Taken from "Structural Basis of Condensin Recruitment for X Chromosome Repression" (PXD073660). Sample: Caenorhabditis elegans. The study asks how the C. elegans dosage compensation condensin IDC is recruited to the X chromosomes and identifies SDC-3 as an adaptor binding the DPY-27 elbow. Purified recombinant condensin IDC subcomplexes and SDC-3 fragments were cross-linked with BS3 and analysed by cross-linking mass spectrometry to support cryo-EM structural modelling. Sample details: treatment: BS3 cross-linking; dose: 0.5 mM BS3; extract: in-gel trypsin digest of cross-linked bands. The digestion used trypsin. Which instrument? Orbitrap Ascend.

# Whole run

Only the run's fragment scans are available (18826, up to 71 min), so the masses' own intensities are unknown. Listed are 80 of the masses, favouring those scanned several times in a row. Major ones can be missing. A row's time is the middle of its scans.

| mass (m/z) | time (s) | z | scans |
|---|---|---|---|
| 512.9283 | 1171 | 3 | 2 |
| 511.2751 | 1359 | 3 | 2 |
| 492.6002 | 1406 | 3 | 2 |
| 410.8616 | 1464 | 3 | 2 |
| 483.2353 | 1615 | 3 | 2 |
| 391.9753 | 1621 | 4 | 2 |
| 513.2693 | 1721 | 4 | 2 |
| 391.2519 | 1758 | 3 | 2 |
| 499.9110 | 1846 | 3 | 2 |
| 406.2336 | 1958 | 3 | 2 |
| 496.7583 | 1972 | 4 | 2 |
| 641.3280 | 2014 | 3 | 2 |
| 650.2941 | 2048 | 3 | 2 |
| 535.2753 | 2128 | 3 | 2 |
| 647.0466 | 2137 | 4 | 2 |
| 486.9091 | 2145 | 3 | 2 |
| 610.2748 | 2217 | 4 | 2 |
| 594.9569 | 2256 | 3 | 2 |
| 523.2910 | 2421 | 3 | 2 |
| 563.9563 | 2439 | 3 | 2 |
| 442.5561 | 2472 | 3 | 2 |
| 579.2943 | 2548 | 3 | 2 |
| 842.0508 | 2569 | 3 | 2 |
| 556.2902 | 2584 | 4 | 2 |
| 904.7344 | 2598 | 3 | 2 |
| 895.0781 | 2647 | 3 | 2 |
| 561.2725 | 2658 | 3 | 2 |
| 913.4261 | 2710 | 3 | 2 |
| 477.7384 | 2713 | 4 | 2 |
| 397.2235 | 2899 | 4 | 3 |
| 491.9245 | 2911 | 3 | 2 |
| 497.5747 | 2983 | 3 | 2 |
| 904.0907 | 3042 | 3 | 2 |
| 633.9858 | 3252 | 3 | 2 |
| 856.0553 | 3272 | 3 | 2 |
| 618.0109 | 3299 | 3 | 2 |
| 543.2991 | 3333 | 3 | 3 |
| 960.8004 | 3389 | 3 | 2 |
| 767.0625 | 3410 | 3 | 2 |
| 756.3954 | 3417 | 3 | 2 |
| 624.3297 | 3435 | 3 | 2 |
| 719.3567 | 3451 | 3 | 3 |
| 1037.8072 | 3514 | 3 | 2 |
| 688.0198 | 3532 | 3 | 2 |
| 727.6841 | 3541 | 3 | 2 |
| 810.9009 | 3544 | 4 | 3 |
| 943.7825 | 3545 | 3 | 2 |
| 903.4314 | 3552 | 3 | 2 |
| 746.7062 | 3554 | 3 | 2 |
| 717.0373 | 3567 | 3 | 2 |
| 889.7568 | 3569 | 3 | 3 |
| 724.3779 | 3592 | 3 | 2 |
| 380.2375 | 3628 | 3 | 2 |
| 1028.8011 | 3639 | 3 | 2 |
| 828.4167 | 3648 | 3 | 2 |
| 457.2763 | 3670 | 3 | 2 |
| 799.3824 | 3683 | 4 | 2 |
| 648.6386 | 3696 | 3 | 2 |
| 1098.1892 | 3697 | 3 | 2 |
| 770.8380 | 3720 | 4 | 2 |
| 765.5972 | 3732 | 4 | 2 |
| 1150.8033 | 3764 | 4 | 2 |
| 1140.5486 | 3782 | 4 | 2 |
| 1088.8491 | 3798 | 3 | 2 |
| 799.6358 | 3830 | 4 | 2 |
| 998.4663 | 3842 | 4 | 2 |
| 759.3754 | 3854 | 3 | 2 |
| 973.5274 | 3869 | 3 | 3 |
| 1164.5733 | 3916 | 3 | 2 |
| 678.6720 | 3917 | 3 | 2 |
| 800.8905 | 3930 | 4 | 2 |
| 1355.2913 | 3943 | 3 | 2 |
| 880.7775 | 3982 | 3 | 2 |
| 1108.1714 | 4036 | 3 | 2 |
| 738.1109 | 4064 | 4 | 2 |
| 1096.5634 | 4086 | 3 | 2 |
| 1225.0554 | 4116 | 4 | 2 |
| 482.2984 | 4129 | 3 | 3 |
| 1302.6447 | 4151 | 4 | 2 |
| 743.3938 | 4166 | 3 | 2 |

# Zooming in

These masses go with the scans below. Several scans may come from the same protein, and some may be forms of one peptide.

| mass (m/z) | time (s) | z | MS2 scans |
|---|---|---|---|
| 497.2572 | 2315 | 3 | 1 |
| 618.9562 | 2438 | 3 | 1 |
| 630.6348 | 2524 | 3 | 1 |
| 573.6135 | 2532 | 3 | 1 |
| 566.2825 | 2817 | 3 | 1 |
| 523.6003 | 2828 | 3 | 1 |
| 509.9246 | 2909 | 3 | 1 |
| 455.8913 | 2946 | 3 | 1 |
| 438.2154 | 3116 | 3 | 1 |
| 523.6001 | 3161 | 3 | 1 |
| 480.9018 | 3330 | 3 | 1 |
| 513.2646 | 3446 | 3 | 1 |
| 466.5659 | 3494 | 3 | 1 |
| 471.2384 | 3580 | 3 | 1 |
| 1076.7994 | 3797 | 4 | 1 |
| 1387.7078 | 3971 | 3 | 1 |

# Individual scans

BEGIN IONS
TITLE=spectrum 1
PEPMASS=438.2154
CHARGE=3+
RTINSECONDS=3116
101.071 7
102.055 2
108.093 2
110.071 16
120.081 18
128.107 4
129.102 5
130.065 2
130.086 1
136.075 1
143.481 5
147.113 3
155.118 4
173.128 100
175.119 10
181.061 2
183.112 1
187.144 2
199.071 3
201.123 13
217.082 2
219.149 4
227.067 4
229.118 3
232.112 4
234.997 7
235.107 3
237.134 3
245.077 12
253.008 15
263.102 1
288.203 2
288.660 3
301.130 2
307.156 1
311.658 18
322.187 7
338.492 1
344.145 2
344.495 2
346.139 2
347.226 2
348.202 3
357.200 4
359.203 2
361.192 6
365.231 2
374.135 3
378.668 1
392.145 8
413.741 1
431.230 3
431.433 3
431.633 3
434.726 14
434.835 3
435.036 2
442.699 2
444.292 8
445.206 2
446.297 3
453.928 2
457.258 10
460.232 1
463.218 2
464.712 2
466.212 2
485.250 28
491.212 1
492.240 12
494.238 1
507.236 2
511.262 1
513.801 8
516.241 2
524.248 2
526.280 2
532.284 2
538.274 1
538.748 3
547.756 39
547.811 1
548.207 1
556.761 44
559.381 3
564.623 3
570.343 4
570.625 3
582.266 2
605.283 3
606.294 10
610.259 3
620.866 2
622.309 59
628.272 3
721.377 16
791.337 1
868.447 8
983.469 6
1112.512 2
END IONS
Candidate sequences:
#1 TVEDFVHYFR (confidence 0.99)
Identified fragments:
m/z 102.055: immonium E
m/z 110.071: immonium H
m/z 120.081: immonium F
m/z 136.075: immonium Y
m/z 173.128: a2
m/z 175.119: y1
m/z 183.112: b2-H2O
m/z 201.123: b2
m/z 217.082: int(ED-CO)
m/z 227.067: int(ED-H2O)
m/z 229.118: int(VE)
m/z 235.107: int(DF-CO)
m/z 237.134: int(VH)
m/z 245.077: int(ED)
m/z 263.102: int(DF)
m/z 301.130: int(HY)
m/z 311.658: y4^2+
m/z 322.187: y2
m/z 344.145: int(VED)
m/z 361.192: y5^2+
m/z 374.135: int(EDF-H2O)
m/z 392.145: int(EDF)
m/z 434.726: y6^2+
m/z 485.250: y3
m/z 491.212: int(VEDF)
m/z 492.240: y7^2+
m/z 547.756: y8-H2O^2+
m/z 556.761: y8^2+
m/z 605.283: y4-NH3
m/z 606.294: y9^2+
m/z 622.309: y4
m/z 721.377: y5
m/z 868.447: y6
m/z 983.469: y7
m/z 1112.512: y8

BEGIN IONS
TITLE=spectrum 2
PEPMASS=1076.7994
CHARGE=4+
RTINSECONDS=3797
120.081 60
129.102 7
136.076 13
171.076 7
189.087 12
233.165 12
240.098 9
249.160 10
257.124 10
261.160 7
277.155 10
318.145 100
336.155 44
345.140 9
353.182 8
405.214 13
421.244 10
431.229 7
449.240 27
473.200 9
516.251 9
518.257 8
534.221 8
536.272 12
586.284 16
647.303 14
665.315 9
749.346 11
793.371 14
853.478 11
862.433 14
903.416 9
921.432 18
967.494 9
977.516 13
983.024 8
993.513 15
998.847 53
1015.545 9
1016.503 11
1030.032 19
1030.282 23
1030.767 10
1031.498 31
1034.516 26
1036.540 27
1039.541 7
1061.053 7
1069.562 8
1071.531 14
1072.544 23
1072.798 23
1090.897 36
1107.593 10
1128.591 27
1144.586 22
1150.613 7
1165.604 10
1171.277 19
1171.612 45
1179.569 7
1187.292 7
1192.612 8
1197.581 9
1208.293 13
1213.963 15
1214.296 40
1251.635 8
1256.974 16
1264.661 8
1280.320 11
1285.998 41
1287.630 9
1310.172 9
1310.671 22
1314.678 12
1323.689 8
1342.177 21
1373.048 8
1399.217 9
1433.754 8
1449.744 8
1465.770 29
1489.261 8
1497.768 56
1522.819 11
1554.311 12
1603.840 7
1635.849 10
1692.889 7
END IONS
Candidate sequences:
#1 STFLSEQQLYLPTLGIENKPHVAFEM(ox)GLLGNSGM(ox)FFKK (confidence 0.90)
Identified fragments:
m/z 120.081: immonium F
m/z 129.102: y1-H2O
m/z 136.076: immonium Y
m/z 171.076: b2-H2O
m/z 189.087: b2
m/z 233.165: int(FL-CO)
m/z 249.160: int(LY-CO)
m/z 257.124: int(QQ)
m/z 261.160: int(FL)
m/z 277.155: int(LY)
m/z 318.145: b3-H2O
m/z 336.155: b3
m/z 345.140: int(SEQ)
m/z 405.214: int(QLY)
m/z 421.244: a4
m/z 431.229: b4-H2O
m/z 449.240: b4
m/z 473.200: int(SEQQ)
m/z 516.251: y9^2+
m/z 518.257: b5-H2O
m/z 536.272: b5
m/z 647.303: b6-H2O
m/z 665.315: b6
m/z 793.371: b7
m/z 903.416: b8-H2O
m/z 921.432: b8
m/z 967.494: y9-CH4SO
m/z 998.847: y27^3+
m/z 1031.498: y9
m/z 1034.516: b9
m/z 1036.540: y28^3+
m/z 1071.531: y19^2+
m/z 1072.544: prec-NH3^4+
m/z 1072.798: prec-NH3^4+ 13C
m/z 1090.897: y29^3+
m/z 1128.591: y30^3+
m/z 1144.586: y10
m/z 1171.277: y31^3+
m/z 1171.612: y31^3+ 13C
m/z 1179.569: b10-H2O
m/z 1197.581: b10
m/z 1213.963: y32^3+
m/z 1214.296: y32^3+ 13C
m/z 1256.974: y33^3+
m/z 1285.998: y34^3+
m/z 1310.172: y24-CH4SO^2+
m/z 1310.671: b11
m/z 1314.678: y12
m/z 1323.689: y35^3+
m/z 1342.177: y24^2+
m/z 1465.770: y27-CH4SO^2+
m/z 1489.261: y27-NH3^2+
m/z 1497.768: y27^2+
m/z 1554.311: y28^2+
m/z 1603.840: b14-H2O
m/z 1635.849: y29^2+

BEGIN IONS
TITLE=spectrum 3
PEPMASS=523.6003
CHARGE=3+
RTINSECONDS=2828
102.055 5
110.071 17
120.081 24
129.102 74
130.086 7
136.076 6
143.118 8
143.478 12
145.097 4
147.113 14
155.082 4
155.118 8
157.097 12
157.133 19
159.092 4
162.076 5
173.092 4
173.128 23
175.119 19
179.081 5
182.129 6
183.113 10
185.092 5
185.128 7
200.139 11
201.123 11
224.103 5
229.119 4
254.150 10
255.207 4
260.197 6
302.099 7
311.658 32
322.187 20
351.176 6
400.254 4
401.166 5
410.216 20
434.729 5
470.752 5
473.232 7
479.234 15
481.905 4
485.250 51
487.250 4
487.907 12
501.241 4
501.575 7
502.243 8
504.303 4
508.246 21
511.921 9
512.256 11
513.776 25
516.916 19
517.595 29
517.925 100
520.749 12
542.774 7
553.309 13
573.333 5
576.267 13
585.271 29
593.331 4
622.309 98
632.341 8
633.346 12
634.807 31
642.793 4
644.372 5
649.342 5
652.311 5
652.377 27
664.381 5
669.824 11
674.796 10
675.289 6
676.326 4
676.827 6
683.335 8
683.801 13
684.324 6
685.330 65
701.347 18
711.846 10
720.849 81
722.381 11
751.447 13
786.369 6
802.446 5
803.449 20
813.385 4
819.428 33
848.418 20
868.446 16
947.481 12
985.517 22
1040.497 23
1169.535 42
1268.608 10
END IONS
Compared with scan 1, the neutral mass is about 256.15 Da heavier. The peaks in common include that scan's y1, y2, y3, y4, y4^2+, y6 and y6^2+.
Candidate sequences:
#1 KATVED(cam)FVHYFR (confidence 0.90)
Identified fragments:
m/z 102.055: immonium E
m/z 110.071: immonium H
m/z 120.081: immonium F
m/z 136.076: immonium Y
m/z 145.097: int(AT-CO)
m/z 155.082: int(AT-H2O)
m/z 173.092: int(AT)
m/z 173.128: int(TV-CO)
m/z 175.119: y1
m/z 182.129: b2-H2O
m/z 183.113: b2-NH3
m/z 200.139: b2
m/z 201.123: int(TV)
m/z 229.119: int(VE)
m/z 302.099: int(ED(cam))
m/z 311.658: y4^2+
m/z 322.187: y2
m/z 351.176: b6^2+
m/z 400.254: b4
m/z 401.166: int(VED(cam))
m/z 434.729: y6^2+
m/z 485.250: y3
m/z 517.595: prec-H2O^3+
m/z 517.925: prec-NH3^3+
m/z 520.749: y7^2+
m/z 542.774: b9^2+
m/z 576.267: y8-H2O^2+
m/z 585.271: y8^2+
m/z 622.309: y4
m/z 634.807: y9^2+
m/z 676.326: y10-H2O^2+
m/z 676.827: y10-H2O^2+ 13C
m/z 683.335: b6-H2O
m/z 684.324: b6-NH3
m/z 685.330: y10^2+
m/z 701.347: b6
m/z 711.846: y11-H2O^2+
m/z 720.849: y11^2+
m/z 848.418: b7
m/z 868.446: y6
m/z 947.481: b8
m/z 1040.497: y7
m/z 1169.535: y8
m/z 1268.608: y9

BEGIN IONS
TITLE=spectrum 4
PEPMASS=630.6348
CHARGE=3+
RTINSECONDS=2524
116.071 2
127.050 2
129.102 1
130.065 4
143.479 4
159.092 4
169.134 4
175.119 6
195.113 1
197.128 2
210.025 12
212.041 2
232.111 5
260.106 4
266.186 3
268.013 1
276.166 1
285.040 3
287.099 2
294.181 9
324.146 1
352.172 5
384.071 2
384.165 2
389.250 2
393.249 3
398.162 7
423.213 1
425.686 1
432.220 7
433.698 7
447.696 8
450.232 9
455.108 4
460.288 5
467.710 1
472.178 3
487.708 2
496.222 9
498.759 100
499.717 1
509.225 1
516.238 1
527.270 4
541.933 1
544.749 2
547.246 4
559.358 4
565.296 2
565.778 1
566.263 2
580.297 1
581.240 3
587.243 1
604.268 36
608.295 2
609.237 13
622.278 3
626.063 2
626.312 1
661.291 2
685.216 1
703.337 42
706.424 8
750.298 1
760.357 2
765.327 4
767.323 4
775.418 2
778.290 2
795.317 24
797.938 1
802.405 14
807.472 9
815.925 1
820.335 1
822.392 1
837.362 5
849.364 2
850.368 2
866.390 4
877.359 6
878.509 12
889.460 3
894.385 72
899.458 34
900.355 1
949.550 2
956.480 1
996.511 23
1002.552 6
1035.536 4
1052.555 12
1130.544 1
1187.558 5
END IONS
Candidate sequences:
#1 (cam)-NDNAHWVPPVVGDQER (confidence 0.40)
#2 ND(cam)NAHWVPPVVGDQER (confidence 0.30)
The fragments leave the site open.
Identified fragments under the best match:
m/z 159.092: immonium W
m/z 169.134: int(VP-CO)
m/z 175.119: y1
m/z 195.113: int(PP)
m/z 197.128: int(VP)
m/z 287.099: b2
m/z 294.181: int(VPP)
m/z 324.146: int(HW)
m/z 352.172: y6^2+
m/z 393.249: int(VPPV)
m/z 398.162: b6^2+
m/z 423.213: int(HWV)
m/z 432.220: y3
m/z 447.696: b7^2+
m/z 450.232: y8^2+
m/z 472.178: b4
m/z 487.708: b8-NH3^2+
m/z 496.222: b8^2+
m/z 498.759: y9^2+
m/z 509.225: int(NAHW)
m/z 544.749: b9^2+
m/z 547.246: y4
m/z 565.296: int(PPVVGD)
m/z 581.240: a5
m/z 587.243: y5-NH3
m/z 604.268: y5
m/z 609.237: b5
m/z 703.337: y6
m/z 767.323: a6
m/z 778.290: b6-NH3
m/z 795.317: b6
m/z 802.405: y7
m/z 866.390: a7
m/z 877.359: b7-NH3
m/z 894.385: b7
m/z 899.458: y8
m/z 996.511: y9
m/z 1187.558: b10

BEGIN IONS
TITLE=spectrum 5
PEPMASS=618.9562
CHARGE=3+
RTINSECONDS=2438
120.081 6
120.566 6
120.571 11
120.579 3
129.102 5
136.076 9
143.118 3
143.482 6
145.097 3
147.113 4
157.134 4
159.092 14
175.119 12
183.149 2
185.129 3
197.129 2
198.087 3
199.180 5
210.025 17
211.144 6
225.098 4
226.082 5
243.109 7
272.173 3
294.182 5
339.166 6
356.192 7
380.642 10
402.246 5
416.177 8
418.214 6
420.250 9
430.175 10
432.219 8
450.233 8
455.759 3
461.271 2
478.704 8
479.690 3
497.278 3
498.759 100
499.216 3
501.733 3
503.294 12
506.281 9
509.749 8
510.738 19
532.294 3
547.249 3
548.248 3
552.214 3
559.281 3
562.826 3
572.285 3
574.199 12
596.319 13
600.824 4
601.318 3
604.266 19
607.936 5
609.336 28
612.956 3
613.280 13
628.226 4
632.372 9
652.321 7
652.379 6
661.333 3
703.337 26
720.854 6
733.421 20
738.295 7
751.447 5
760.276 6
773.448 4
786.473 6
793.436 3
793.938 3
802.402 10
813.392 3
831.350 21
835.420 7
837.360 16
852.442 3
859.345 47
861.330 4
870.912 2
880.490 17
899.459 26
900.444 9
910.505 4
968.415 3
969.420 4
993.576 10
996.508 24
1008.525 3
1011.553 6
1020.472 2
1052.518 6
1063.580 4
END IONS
Candidate sequences: unknown

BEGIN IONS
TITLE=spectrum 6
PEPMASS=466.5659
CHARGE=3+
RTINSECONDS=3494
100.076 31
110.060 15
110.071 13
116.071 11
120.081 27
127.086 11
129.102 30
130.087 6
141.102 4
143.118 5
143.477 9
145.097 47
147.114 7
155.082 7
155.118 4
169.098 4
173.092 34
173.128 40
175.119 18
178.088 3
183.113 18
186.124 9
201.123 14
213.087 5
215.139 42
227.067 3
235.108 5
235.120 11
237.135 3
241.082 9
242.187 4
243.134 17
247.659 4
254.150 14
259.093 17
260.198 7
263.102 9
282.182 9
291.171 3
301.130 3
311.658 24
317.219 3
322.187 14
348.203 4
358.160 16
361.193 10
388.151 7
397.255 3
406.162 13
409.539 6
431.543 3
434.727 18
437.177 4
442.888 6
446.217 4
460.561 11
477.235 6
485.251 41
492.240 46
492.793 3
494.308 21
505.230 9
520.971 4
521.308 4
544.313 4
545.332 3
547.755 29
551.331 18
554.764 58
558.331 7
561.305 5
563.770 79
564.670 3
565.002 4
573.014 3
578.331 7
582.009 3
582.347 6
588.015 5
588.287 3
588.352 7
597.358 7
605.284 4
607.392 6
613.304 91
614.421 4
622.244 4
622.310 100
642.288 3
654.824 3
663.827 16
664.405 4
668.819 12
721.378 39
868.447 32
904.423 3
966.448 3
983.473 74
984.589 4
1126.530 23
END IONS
Against scan 1, this peptide measures about 85.05 Da heavier. Recurring here: scan 1's y4, y4^2+, y5, y5^2+, y6, y6^2+, y7 and y7^2+.
Candidate sequences:
#1 ATVE(me)DFVHYFR (confidence 0.90)
Identified fragments:
m/z 110.071: immonium H
m/z 120.081: immonium F
m/z 145.097: a2
m/z 155.082: b2-H2O
m/z 173.092: b2
m/z 173.128: int(TV-CO)
m/z 175.119: y1
m/z 183.113: int(TV-H2O)
m/z 201.123: int(TV)
m/z 215.139: int(VE(me)-CO)
m/z 235.108: int(DF-CO)
m/z 237.135: int(VH)
m/z 241.082: int(E(me)D-H2O)
m/z 243.134: int(VE(me))
m/z 254.150: b3-H2O
m/z 259.093: int(E(me)D)
m/z 263.102: int(DF)
m/z 301.130: int(HY)
m/z 311.658: y4^2+
m/z 322.187: y2
m/z 358.160: int(VE(me)D)
m/z 361.193: y5^2+
m/z 388.151: int(E(me)DF-H2O)
m/z 406.162: int(E(me)DF)
m/z 434.727: y6^2+
m/z 442.888: y10^3+
m/z 460.561: prec-H2O^3+
m/z 485.251: y3
m/z 492.240: y7^2+
m/z 505.230: int(VE(me)DF)
m/z 554.764: y8-H2O^2+
m/z 563.770: y8^2+
m/z 605.284: y4-NH3
m/z 613.304: y9^2+
m/z 622.310: y4
m/z 654.824: y10-H2O^2+
m/z 663.827: y10^2+
m/z 721.378: y5
m/z 868.447: y6
m/z 966.448: y7-NH3
m/z 983.473: y7
m/z 1126.530: y8

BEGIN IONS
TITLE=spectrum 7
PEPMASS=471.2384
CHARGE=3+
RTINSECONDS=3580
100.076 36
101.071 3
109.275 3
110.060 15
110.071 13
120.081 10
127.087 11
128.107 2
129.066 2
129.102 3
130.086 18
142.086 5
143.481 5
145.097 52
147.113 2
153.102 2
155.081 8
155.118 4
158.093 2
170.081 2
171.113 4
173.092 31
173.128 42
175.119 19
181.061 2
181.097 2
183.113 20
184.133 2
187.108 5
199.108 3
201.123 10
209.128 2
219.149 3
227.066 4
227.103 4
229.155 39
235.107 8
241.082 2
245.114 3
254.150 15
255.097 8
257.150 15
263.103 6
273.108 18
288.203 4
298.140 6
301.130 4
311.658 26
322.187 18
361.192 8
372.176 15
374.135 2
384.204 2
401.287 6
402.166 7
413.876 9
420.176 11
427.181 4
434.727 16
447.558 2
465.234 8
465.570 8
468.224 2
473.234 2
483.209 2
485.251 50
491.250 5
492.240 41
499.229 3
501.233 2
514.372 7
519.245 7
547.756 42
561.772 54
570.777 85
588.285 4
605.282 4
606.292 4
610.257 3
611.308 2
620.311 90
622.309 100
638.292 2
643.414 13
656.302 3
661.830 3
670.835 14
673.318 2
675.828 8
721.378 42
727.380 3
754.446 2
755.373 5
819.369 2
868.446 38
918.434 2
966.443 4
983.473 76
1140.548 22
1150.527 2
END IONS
Against scan 6, the neutral mass is about 14.02 Da heavier. The peaks in common include scan 6's y4, y4^2+, y5, y5^2+, y6, y6^2+, y7 and y7^2+.
Candidate sequences:
#1 (me2)-ATVEDFVHYFR (confidence 0.90)
Identified fragments:
m/z 100.076: b1
m/z 110.071: immonium H
m/z 120.081: immonium F
m/z 158.093: y1-NH3
m/z 173.128: a2
m/z 175.119: y1
m/z 183.113: b2-H2O
m/z 201.123: b2
m/z 235.107: int(DF-CO)
m/z 263.103: int(DF)
m/z 301.130: int(HY)
m/z 311.658: y4^2+
m/z 322.187: y2
m/z 361.192: y5^2+
m/z 384.204: int(FVH)
m/z 434.727: y6^2+
m/z 465.234: prec-H2O^3+
m/z 465.570: prec-H2O^3+ 13C
m/z 468.224: y3-NH3
m/z 485.251: y3
m/z 492.240: y7^2+
m/z 499.229: int(DFVH)
m/z 547.756: y8-H2O^2+
m/z 605.282: y4-NH3
m/z 606.292: y9^2+
m/z 622.309: y4
m/z 673.318: b6-H2O
m/z 721.378: y5
m/z 868.446: y6
m/z 966.443: y7-NH3
m/z 983.473: y7

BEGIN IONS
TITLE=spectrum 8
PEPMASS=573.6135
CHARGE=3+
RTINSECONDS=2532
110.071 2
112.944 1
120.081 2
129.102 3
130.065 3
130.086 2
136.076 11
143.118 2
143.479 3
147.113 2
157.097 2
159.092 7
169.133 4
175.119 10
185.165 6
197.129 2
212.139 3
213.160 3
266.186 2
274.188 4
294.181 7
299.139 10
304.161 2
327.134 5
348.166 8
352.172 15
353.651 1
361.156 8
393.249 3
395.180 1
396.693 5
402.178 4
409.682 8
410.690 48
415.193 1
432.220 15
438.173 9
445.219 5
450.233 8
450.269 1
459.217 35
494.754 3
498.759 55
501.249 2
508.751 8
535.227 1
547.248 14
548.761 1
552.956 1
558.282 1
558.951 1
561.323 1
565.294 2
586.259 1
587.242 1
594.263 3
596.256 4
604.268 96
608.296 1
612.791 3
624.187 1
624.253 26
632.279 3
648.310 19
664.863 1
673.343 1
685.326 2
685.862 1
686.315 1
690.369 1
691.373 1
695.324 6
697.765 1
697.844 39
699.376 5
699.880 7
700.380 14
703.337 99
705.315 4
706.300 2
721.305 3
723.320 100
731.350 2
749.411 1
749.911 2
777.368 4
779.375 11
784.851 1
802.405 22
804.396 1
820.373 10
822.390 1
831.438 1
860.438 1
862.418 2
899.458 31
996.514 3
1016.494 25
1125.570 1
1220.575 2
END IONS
Candidate sequences:
#1 DNAHWVPPVVGDQER (confidence 0.99)
Identified fragments:
m/z 110.071: immonium H
m/z 129.102: int(VG-CO)
m/z 157.097: int(VG)
m/z 159.092: immonium W
m/z 169.133: int(VP-CO)
m/z 175.119: y1
m/z 197.129: int(VP)
m/z 294.181: int(VPP)
m/z 304.161: y2
m/z 352.172: y6^2+
m/z 353.651: b6-NH3^2+
m/z 393.249: int(VPPV)
m/z 395.180: int(AHW)
m/z 402.178: b7-NH3^2+
m/z 410.690: b7^2+
m/z 415.193: y3-NH3
m/z 432.220: y3
m/z 438.173: b4
m/z 450.233: y8^2+
m/z 450.269: int(PPVVG)
m/z 459.217: b8^2+
m/z 498.759: y9^2+
m/z 508.751: b9^2+
m/z 547.248: y4
m/z 558.282: b10^2+
m/z 565.294: int(PPVVGD)
m/z 586.259: y5-H2O
m/z 587.242: y5-NH3
m/z 596.256: a5
m/z 604.268: y5
m/z 624.253: b5
m/z 685.326: y6-H2O
m/z 686.315: y6-NH3
m/z 695.324: a6
m/z 703.337: y6
m/z 705.315: b6-H2O
m/z 706.300: b6-NH3
m/z 723.320: b6
m/z 802.405: y7
m/z 820.373: b7
m/z 899.458: y8
m/z 996.514: y9
m/z 1016.494: b9

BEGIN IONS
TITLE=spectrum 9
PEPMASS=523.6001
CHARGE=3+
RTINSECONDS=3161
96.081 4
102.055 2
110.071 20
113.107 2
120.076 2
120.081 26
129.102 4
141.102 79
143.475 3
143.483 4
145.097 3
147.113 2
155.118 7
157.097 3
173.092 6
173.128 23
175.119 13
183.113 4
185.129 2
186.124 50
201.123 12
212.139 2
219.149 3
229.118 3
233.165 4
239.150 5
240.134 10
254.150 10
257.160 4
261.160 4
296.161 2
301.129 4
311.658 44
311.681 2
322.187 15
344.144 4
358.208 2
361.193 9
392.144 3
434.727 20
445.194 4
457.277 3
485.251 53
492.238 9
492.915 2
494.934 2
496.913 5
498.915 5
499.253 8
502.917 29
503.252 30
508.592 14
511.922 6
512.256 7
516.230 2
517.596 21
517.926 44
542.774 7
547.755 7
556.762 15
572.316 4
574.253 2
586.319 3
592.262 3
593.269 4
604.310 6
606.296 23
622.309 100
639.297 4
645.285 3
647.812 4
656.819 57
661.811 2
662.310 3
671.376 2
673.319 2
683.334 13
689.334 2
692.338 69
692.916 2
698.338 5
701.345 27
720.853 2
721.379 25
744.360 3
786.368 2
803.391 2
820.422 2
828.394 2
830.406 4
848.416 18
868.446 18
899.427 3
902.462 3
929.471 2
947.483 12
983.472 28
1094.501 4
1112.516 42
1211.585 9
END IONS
Same precursor as scan 3, but 6 min later. A modification may sit on another residue here, which would move the fragments between the two sites. The peaks in common include scan 3's b9^2+, y1, y2, y3, y4, y4^2+, y6 and y6^2+.
Candidate sequences:
#1 K(cam)ATVEDFVHYFR (confidence 0.60)
#2 (cam)-KATVEDFVHYFR (confidence 0.30)
The fragments leave the site open.
Identified fragments under the best match:
m/z 102.055: immonium E
m/z 110.071: immonium H
m/z 120.081: b2-H2O^2+
m/z 145.097: int(AT-CO)
m/z 173.092: int(AT)
m/z 173.128: int(TV-CO)
m/z 175.119: y1
m/z 183.113: int(TV-H2O)
m/z 201.123: int(TV)
m/z 229.118: int(VE)
m/z 239.150: b2-H2O
m/z 240.134: b2-NH3
m/z 257.160: b2
m/z 301.129: int(HY)
m/z 311.658: y4^2+
m/z 322.187: y2
m/z 344.144: int(VED)
m/z 358.208: b3
m/z 361.193: y5^2+
m/z 392.144: int(EDF)
m/z 434.727: y6^2+
m/z 445.194: int(TVED)
m/z 457.277: b4
m/z 485.251: y3
m/z 492.238: y7^2+
m/z 517.596: prec-H2O^3+
m/z 517.926: prec-NH3^3+
m/z 542.774: b9^2+
m/z 547.755: y8-H2O^2+
m/z 556.762: y8^2+
m/z 586.319: b5
m/z 606.296: y9^2+
m/z 622.309: y4
m/z 647.812: y10-H2O^2+
m/z 656.819: y10^2+
m/z 683.334: b6-H2O
m/z 689.334: b11-NH3^2+
m/z 692.338: y11^2+
m/z 701.345: b6
m/z 721.379: y5
m/z 820.422: a7
m/z 830.406: b7-H2O
m/z 848.416: b7
m/z 868.446: y6
m/z 929.471: b8-H2O
m/z 947.483: b8
m/z 983.472: y7
m/z 1094.501: y8-H2O
m/z 1112.516: y8
m/z 1211.585: y9

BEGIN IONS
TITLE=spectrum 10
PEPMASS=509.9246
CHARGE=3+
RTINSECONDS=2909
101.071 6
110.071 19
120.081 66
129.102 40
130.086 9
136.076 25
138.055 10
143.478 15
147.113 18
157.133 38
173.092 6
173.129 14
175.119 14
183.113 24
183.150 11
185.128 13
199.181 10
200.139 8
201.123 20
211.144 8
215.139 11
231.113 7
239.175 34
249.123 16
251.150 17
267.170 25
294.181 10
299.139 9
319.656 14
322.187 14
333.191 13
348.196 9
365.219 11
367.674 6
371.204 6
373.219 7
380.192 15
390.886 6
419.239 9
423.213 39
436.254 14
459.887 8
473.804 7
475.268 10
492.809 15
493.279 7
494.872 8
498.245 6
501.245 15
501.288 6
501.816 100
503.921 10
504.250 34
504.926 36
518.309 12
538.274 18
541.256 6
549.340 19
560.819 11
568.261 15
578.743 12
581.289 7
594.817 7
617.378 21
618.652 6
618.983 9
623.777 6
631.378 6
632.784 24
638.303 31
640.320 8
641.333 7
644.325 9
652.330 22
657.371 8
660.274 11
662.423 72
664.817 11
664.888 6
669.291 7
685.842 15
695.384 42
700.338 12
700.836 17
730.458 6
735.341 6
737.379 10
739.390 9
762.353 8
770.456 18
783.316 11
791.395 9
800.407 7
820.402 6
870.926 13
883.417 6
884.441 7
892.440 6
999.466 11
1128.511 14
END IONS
Candidate sequences:
#1 KATVEDFVH(ox)YFR (confidence 0.30)
Identified fragments:
m/z 110.071: immonium H
m/z 120.081: immonium F
m/z 136.076: immonium Y
m/z 175.119: y1
m/z 183.113: b2-NH3
m/z 200.139: b2
m/z 319.656: y4^2+
m/z 322.187: y2
m/z 503.921: prec-H2O^3+
m/z 504.250: prec-NH3^3+
m/z 638.303: y4
m/z 644.325: b6
m/z 664.817: y10^2+
m/z 700.338: y11^2+
m/z 700.836: y11^2+ 13C
m/z 737.379: y5
m/z 791.395: b7
m/z 884.441: y6
m/z 999.466: y7
m/z 1128.511: y8

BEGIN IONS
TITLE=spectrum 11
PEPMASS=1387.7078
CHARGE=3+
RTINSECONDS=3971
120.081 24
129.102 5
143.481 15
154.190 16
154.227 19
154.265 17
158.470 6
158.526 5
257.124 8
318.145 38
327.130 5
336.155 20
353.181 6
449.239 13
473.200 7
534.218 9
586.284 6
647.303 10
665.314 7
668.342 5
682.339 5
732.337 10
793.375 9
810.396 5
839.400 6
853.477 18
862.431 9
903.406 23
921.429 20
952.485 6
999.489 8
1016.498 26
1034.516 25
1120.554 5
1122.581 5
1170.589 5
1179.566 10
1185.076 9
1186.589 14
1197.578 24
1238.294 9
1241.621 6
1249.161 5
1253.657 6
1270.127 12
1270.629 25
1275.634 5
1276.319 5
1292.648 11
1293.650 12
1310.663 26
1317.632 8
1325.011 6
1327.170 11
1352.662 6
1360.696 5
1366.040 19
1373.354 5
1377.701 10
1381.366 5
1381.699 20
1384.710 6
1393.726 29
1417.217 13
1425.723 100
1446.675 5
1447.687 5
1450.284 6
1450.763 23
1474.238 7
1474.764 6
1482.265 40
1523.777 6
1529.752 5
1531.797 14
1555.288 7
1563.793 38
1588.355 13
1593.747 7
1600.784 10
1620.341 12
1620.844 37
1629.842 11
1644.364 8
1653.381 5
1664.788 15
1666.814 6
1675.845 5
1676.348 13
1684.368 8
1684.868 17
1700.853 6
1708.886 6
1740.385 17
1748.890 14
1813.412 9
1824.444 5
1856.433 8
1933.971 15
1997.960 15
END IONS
Candidate sequences:
#1 STFLSEQQLYLPTLGIENKPHVAFEMGLLGNSGM(ox)FFK via the M+1 peak (confidence 0.99)
Identified fragments:
m/z 120.081: immonium F
m/z 129.102: y1-H2O
m/z 257.124: int(QQ)
m/z 318.145: b3-H2O
m/z 336.155: b3
m/z 449.239: b4
m/z 473.200: int(SEQQ)
m/z 647.303: b6-H2O
m/z 665.314: b6
m/z 668.342: y6-CH4SO
m/z 732.337: y6
m/z 793.375: b7
m/z 839.400: y8-CH4SO
m/z 903.406: y8
m/z 921.429: b8
m/z 952.485: y9-CH4SO
m/z 999.489: y18^2+
m/z 1016.498: y9
m/z 1034.516: b9
m/z 1120.554: y20^2+
m/z 1179.566: b10-H2O
m/z 1185.076: y21^2+
m/z 1186.589: y11
m/z 1197.578: b10
m/z 1241.621: y22^2+
m/z 1270.127: y23^2+
m/z 1270.629: y23^2+ 13C
m/z 1292.648: b11-H2O
m/z 1293.650: b11-NH3
m/z 1310.663: b11
m/z 1317.632: y12
m/z 1366.040: prec-CH4SO^3+
m/z 1381.366: prec-H2O^3+
m/z 1381.699: prec-NH3^3+
m/z 1393.726: y26-CH4SO^2+
m/z 1417.217: y26-NH3^2+
m/z 1425.723: y26^2+
m/z 1446.675: y13
m/z 1447.687: y13 13C
m/z 1482.265: y27^2+
m/z 1529.752: y14-CH4SO
m/z 1531.797: y28-CH4SO^2+
m/z 1555.288: y28-NH3^2+
m/z 1563.793: y28^2+
m/z 1593.747: y14
m/z 1600.784: y15-CH4SO
m/z 1620.341: y29^2+
m/z 1620.844: b29-NH3^2+
m/z 1664.788: y15
m/z 1675.845: y30-NH3^2+
m/z 1676.348: y30-NH3^2+ 13C
m/z 1684.368: y30^2+
m/z 1684.868: y30^2+ 13C
m/z 1824.444: y33-CH4SO^2+
m/z 1856.433: y33^2+
m/z 1933.971: b35^2+
m/z 1997.960: y18

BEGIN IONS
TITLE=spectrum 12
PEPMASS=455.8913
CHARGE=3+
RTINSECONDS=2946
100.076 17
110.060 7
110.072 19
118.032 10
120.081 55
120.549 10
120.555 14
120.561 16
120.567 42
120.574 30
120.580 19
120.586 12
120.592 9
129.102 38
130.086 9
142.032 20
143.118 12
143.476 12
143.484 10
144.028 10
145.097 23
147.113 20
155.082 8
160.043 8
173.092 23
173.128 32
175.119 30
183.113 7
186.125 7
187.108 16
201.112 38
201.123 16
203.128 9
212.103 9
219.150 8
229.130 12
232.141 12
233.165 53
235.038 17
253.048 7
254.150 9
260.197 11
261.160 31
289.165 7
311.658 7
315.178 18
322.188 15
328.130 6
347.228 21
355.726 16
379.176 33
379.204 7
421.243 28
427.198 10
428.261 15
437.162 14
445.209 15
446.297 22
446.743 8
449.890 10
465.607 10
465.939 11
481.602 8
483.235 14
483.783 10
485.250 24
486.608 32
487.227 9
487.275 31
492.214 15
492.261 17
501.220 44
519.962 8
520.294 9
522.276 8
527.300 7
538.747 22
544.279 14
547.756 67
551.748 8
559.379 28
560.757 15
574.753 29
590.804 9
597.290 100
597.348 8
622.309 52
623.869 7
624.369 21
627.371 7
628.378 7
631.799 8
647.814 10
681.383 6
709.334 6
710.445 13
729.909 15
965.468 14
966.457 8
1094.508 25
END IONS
Compared with scan 6, the neutral mass is about 32.02 Da lighter. Shared peaks include scan 6's b2, y1, y2, y3, y4 and y4^2+. Shifted by that mass, divided by the ion's charge: scan 6's y8 to 1094.508, y8^2+ to 547.756, y9^2+ to 597.290, y10^2+ to 647.814.
Candidate sequences:
#1 ATVED(-h2o)FVHYFR (confidence 0.85)
Identified fragments:
m/z 110.072: immonium H
m/z 120.081: immonium F
m/z 145.097: a2
m/z 155.082: b2-H2O
m/z 173.092: b2
m/z 175.119: y1
m/z 254.150: b3-H2O
m/z 311.658: y4^2+
m/z 322.188: y2
m/z 449.890: prec-H2O^3+
m/z 483.235: y7^2+
m/z 485.250: y3
m/z 538.747: y8-H2O^2+
m/z 547.756: y8^2+
m/z 597.290: y9^2+
m/z 622.309: y4
m/z 647.814: y10^2+
m/z 965.468: y7
m/z 1094.508: y8

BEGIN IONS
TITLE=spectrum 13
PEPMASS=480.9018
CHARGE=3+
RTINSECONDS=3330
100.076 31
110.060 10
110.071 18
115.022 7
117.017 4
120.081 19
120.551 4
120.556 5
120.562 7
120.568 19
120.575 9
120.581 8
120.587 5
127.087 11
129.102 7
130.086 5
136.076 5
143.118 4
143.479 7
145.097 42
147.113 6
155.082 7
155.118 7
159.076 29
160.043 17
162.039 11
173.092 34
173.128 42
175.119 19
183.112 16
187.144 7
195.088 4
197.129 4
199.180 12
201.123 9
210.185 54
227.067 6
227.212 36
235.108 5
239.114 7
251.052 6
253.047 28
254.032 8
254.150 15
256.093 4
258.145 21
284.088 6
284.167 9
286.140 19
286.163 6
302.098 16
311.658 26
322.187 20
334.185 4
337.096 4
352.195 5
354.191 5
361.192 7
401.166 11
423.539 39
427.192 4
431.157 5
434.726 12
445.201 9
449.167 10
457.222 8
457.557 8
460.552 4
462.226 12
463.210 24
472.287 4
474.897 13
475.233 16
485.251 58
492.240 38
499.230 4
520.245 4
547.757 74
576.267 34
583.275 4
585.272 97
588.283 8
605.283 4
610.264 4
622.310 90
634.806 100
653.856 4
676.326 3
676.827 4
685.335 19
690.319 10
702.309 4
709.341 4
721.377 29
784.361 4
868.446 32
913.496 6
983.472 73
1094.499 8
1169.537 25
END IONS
Compared with scan 7, the neutral mass is about 28.99 Da heavier. Recurring here: that scan's y4, y4^2+, y5, y5^2+, y6, y6^2+, y7 and y7^2+.
Candidate sequences:
#1 ATVE(cam)DFVHYFR (confidence 0.90)
Identified fragments:
m/z 110.071: immonium H
m/z 120.081: immonium F
m/z 136.076: immonium Y
m/z 145.097: a2
m/z 155.082: b2-H2O
m/z 173.092: b2
m/z 173.128: int(TV-CO)
m/z 175.119: y1
m/z 183.112: int(TV-H2O)
m/z 201.123: int(TV)
m/z 254.150: b3-H2O
m/z 258.145: int(VE(cam)-CO)
m/z 284.088: int(E(cam)D-H2O)
m/z 286.140: int(VE(cam))
m/z 302.098: int(E(cam)D)
m/z 311.658: y4^2+
m/z 322.187: y2
m/z 361.192: y5^2+
m/z 401.166: int(VE(cam)D)
m/z 423.539: y9^3+
m/z 431.157: int(E(cam)DF-H2O)
m/z 434.726: y6^2+
m/z 449.167: int(E(cam)DF)
m/z 457.222: y10^3+
m/z 457.557: y10^3+ 13C
m/z 474.897: prec-H2O^3+
m/z 475.233: prec-H2O^3+ 13C
m/z 485.251: y3
m/z 492.240: y7^2+
m/z 499.230: int(DFVH)
m/z 576.267: y8-H2O^2+
m/z 585.272: y8^2+
m/z 605.283: y4-NH3
m/z 622.310: y4
m/z 634.806: y9^2+
m/z 676.326: y10-H2O^2+
m/z 676.827: y10-H2O^2+ 13C
m/z 685.335: y10^2+
m/z 702.309: b6-H2O
m/z 721.377: y5
m/z 868.446: y6
m/z 983.472: y7
m/z 1169.537: y8

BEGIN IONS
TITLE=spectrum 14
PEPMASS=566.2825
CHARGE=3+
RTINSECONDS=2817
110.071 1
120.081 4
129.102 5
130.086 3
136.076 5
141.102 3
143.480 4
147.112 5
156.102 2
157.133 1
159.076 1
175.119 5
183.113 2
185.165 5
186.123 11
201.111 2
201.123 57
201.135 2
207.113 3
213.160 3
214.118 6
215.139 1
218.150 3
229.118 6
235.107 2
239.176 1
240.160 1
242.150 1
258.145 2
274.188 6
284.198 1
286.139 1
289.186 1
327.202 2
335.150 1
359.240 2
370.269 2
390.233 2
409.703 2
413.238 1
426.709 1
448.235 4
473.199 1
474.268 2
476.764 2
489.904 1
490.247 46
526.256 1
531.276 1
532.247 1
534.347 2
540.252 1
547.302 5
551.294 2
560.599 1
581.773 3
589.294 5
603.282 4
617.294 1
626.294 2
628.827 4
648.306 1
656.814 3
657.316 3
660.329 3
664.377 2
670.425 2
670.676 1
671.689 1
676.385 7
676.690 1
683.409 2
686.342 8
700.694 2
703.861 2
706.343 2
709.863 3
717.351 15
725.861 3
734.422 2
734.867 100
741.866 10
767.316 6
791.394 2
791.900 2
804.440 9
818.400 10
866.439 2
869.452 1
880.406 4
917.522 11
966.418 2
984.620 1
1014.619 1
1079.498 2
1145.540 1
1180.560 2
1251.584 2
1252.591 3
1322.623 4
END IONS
Candidate sequences:
#1 DIPDD(-h2o)EIEREITAAK (confidence 0.25)
#2 DIPDDEIERE(-h2o)ITAAK (confidence 0.20)
#3 DIPDDEIE(-h2o)REITAAK (confidence 0.20)
#4 DIPDDE(-h2o)IEREITAAK (confidence 0.20)
The fragments leave the site open.
Identified fragments under the best match:
m/z 129.102: y1-H2O
m/z 130.086: y1-NH3
m/z 147.112: y1
m/z 201.123: a2
m/z 215.139: int(IT)
m/z 218.150: y2
m/z 229.118: b2
m/z 289.186: y3
m/z 390.233: y4
m/z 490.247: y13^3+
m/z 628.827: y11^2+
m/z 686.342: y12^2+
m/z 725.861: y13-H2O^2+
m/z 734.867: y13^2+

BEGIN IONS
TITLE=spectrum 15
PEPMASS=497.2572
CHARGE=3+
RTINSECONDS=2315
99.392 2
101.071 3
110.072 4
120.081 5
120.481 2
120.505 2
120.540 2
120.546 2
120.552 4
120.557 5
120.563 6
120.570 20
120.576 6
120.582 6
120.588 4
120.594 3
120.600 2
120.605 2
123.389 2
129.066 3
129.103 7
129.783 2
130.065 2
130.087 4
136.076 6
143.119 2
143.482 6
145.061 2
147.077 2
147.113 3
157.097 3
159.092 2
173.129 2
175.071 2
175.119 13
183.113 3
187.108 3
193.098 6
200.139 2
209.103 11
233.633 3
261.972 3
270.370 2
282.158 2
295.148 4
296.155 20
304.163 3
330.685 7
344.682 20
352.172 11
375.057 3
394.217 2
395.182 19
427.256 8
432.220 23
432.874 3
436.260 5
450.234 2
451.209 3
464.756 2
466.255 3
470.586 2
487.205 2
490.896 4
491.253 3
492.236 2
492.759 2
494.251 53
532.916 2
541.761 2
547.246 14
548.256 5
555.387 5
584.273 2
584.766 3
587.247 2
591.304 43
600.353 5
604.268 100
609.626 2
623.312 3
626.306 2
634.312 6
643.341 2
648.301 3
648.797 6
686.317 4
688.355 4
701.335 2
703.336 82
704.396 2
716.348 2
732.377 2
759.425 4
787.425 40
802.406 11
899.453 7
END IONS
Compared with scan 8, the neutral mass is about 229.07 Da lighter. The peaks in common include scan 8's y3, y4, y5, y6, y6^2+, y7, y8 and y8^2+. Moved by the same mass, divided by the ion's charge: scan 8's b4 to 209.103 (b2 here), b5 to 395.182 (b3 here), b6 to 494.251 (b4 here), b7 to 591.304 (b5 here), b7^2+ to 296.155 (b5^2+ here).
Candidate sequences:
#1 AHWVPPVVGDQER (confidence 0.99)
Identified fragments:
m/z 101.071: immonium Q
m/z 110.072: immonium H
m/z 129.103: int(VG-CO)
m/z 157.097: int(VG)
m/z 159.092: immonium W
m/z 175.119: y1
m/z 209.103: b2
m/z 296.155: b5^2+
m/z 304.163: y2
m/z 344.682: b6^2+
m/z 352.172: y6^2+
m/z 394.217: b7^2+
m/z 395.182: b3
m/z 432.220: y3
m/z 450.234: y8^2+
m/z 466.255: a4
m/z 491.253: prec-H2O^3+
m/z 494.251: b4
m/z 547.246: y4
m/z 587.247: y5-NH3
m/z 591.304: b5
m/z 604.268: y5
m/z 688.355: b6
m/z 703.336: y6
m/z 759.425: a7
m/z 787.425: b7
m/z 802.406: y7
m/z 899.453: y8

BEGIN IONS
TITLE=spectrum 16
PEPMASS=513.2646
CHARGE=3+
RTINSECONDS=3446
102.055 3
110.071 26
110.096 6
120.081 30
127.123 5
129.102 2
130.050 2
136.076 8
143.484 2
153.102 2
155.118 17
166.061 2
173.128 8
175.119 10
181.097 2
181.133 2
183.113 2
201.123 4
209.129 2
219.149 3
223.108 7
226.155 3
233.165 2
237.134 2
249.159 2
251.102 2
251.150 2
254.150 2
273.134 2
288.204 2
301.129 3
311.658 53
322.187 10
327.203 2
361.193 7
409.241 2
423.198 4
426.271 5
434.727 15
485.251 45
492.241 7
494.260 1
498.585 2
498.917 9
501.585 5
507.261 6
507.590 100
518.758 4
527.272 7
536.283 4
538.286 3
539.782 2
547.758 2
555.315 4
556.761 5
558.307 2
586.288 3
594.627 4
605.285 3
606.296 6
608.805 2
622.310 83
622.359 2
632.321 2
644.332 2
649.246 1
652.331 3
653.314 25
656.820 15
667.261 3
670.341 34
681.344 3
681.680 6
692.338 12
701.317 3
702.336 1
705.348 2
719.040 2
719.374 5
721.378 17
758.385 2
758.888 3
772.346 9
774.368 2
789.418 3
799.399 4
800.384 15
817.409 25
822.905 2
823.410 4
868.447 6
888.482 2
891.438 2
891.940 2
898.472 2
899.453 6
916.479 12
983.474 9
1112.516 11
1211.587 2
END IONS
Against scan 3, the neutral mass is about 31.01 Da lighter. Shared peaks include that scan's y1, y2, y3, y4, y4^2+, y6 and y6^2+. Shifted by that mass, divided by the ion's charge: scan 3's b6 to 670.341, b7 to 817.409, b8 to 916.479, b9^2+ to 527.272.
Candidate sequences:
#1 (+26)-KATVEDFVHYFR (confidence 0.90)
Identified fragments:
m/z 102.055: immonium E
m/z 110.071: immonium H
m/z 120.081: immonium F
m/z 127.123: a1
m/z 136.076: immonium Y
m/z 155.118: b1
m/z 173.128: int(TV-CO)
m/z 175.119: y1
m/z 183.113: int(TV-H2O)
m/z 201.123: int(TV)
m/z 209.129: b2-NH3
m/z 226.155: b2
m/z 237.134: int(VH)
m/z 273.134: int(HY-CO)
m/z 301.129: int(HY)
m/z 311.658: y4^2+
m/z 322.187: y2
m/z 327.203: b3
m/z 361.193: y5^2+
m/z 409.241: b4-NH3
m/z 426.271: b4
m/z 434.727: y6^2+
m/z 485.251: y3
m/z 492.241: y7^2+
m/z 507.261: prec-H2O^3+
m/z 507.590: prec-NH3^3+
m/z 518.758: b9-NH3^2+
m/z 527.272: b9^2+
m/z 538.286: b5-NH3
m/z 547.758: y8-H2O^2+
m/z 555.315: b5
m/z 556.761: y8^2+
m/z 605.285: y4-NH3
m/z 606.296: y9^2+
m/z 608.805: b10^2+
m/z 622.310: y4
m/z 652.331: b6-H2O
m/z 653.314: b6-NH3
m/z 656.820: y10^2+
m/z 670.341: b6
m/z 692.338: y11^2+
m/z 721.378: y5
m/z 789.418: a7
m/z 799.399: b7-H2O
m/z 800.384: b7-NH3
m/z 817.409: b7
m/z 868.447: y6
m/z 888.482: a8
m/z 898.472: b8-H2O
m/z 899.453: b8-NH3
m/z 916.479: b8
m/z 983.474: y7
m/z 1112.516: y8
m/z 1211.587: y9

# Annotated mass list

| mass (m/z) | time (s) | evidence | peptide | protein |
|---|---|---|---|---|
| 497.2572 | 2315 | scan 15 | AHWVPPVVGDQER | dpy-26 |
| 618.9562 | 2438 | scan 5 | no label | - |
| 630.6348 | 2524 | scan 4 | (cam)-NDNAHWVPPVVGDQER (only a guess) | dpy-26, if the peptide is right |
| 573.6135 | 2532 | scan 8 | DNAHWVPPVVGDQER | dpy-26 |
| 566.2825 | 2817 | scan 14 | DIPDD(-h2o)EIEREITAAK (site uncertain) | dpy-26 |
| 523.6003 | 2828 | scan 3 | KATVED(cam)FVHYFR | dpy-26 |
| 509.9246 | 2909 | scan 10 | KATVEDFVH(ox)YFR (only a guess) | dpy-26, if the peptide is right |
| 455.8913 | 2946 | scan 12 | ATVED(-h2o)FVHYFR | dpy-26 |
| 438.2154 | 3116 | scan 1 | TVEDFVHYFR | dpy-26 |
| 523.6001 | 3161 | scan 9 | K(cam)ATVEDFVHYFR (site uncertain) | dpy-26 |
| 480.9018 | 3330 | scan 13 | ATVE(cam)DFVHYFR | dpy-26 |
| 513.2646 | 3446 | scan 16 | (+26)-KATVEDFVHYFR | dpy-26 |
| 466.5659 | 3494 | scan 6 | ATVE(me)DFVHYFR | dpy-26 |
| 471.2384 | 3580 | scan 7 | (me2)-ATVEDFVHYFR | dpy-26 |
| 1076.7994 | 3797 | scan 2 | STFLSEQQLYLPTLGIENKPHVAFEM(ox)GLLGNSGM(ox)FFKK | dpy-26 |
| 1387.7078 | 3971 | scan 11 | STFLSEQQLYLPTLGIENKPHVAFEMGLLGNSGM(ox)FFK via the M+1 peak | dpy-26 |

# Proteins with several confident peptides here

- Scans 1, 2, 3, 6, 7, 8, 9, 11, 12, 13, 14, 15 and 16: 8 peptides of Condensin complex subunit dpy-26 (dpy-26, G5EGE9). These scans cover residues 751-765, 784-810 and 819-856 of its 1263 residues. Scans 4 and 10 may belong here too.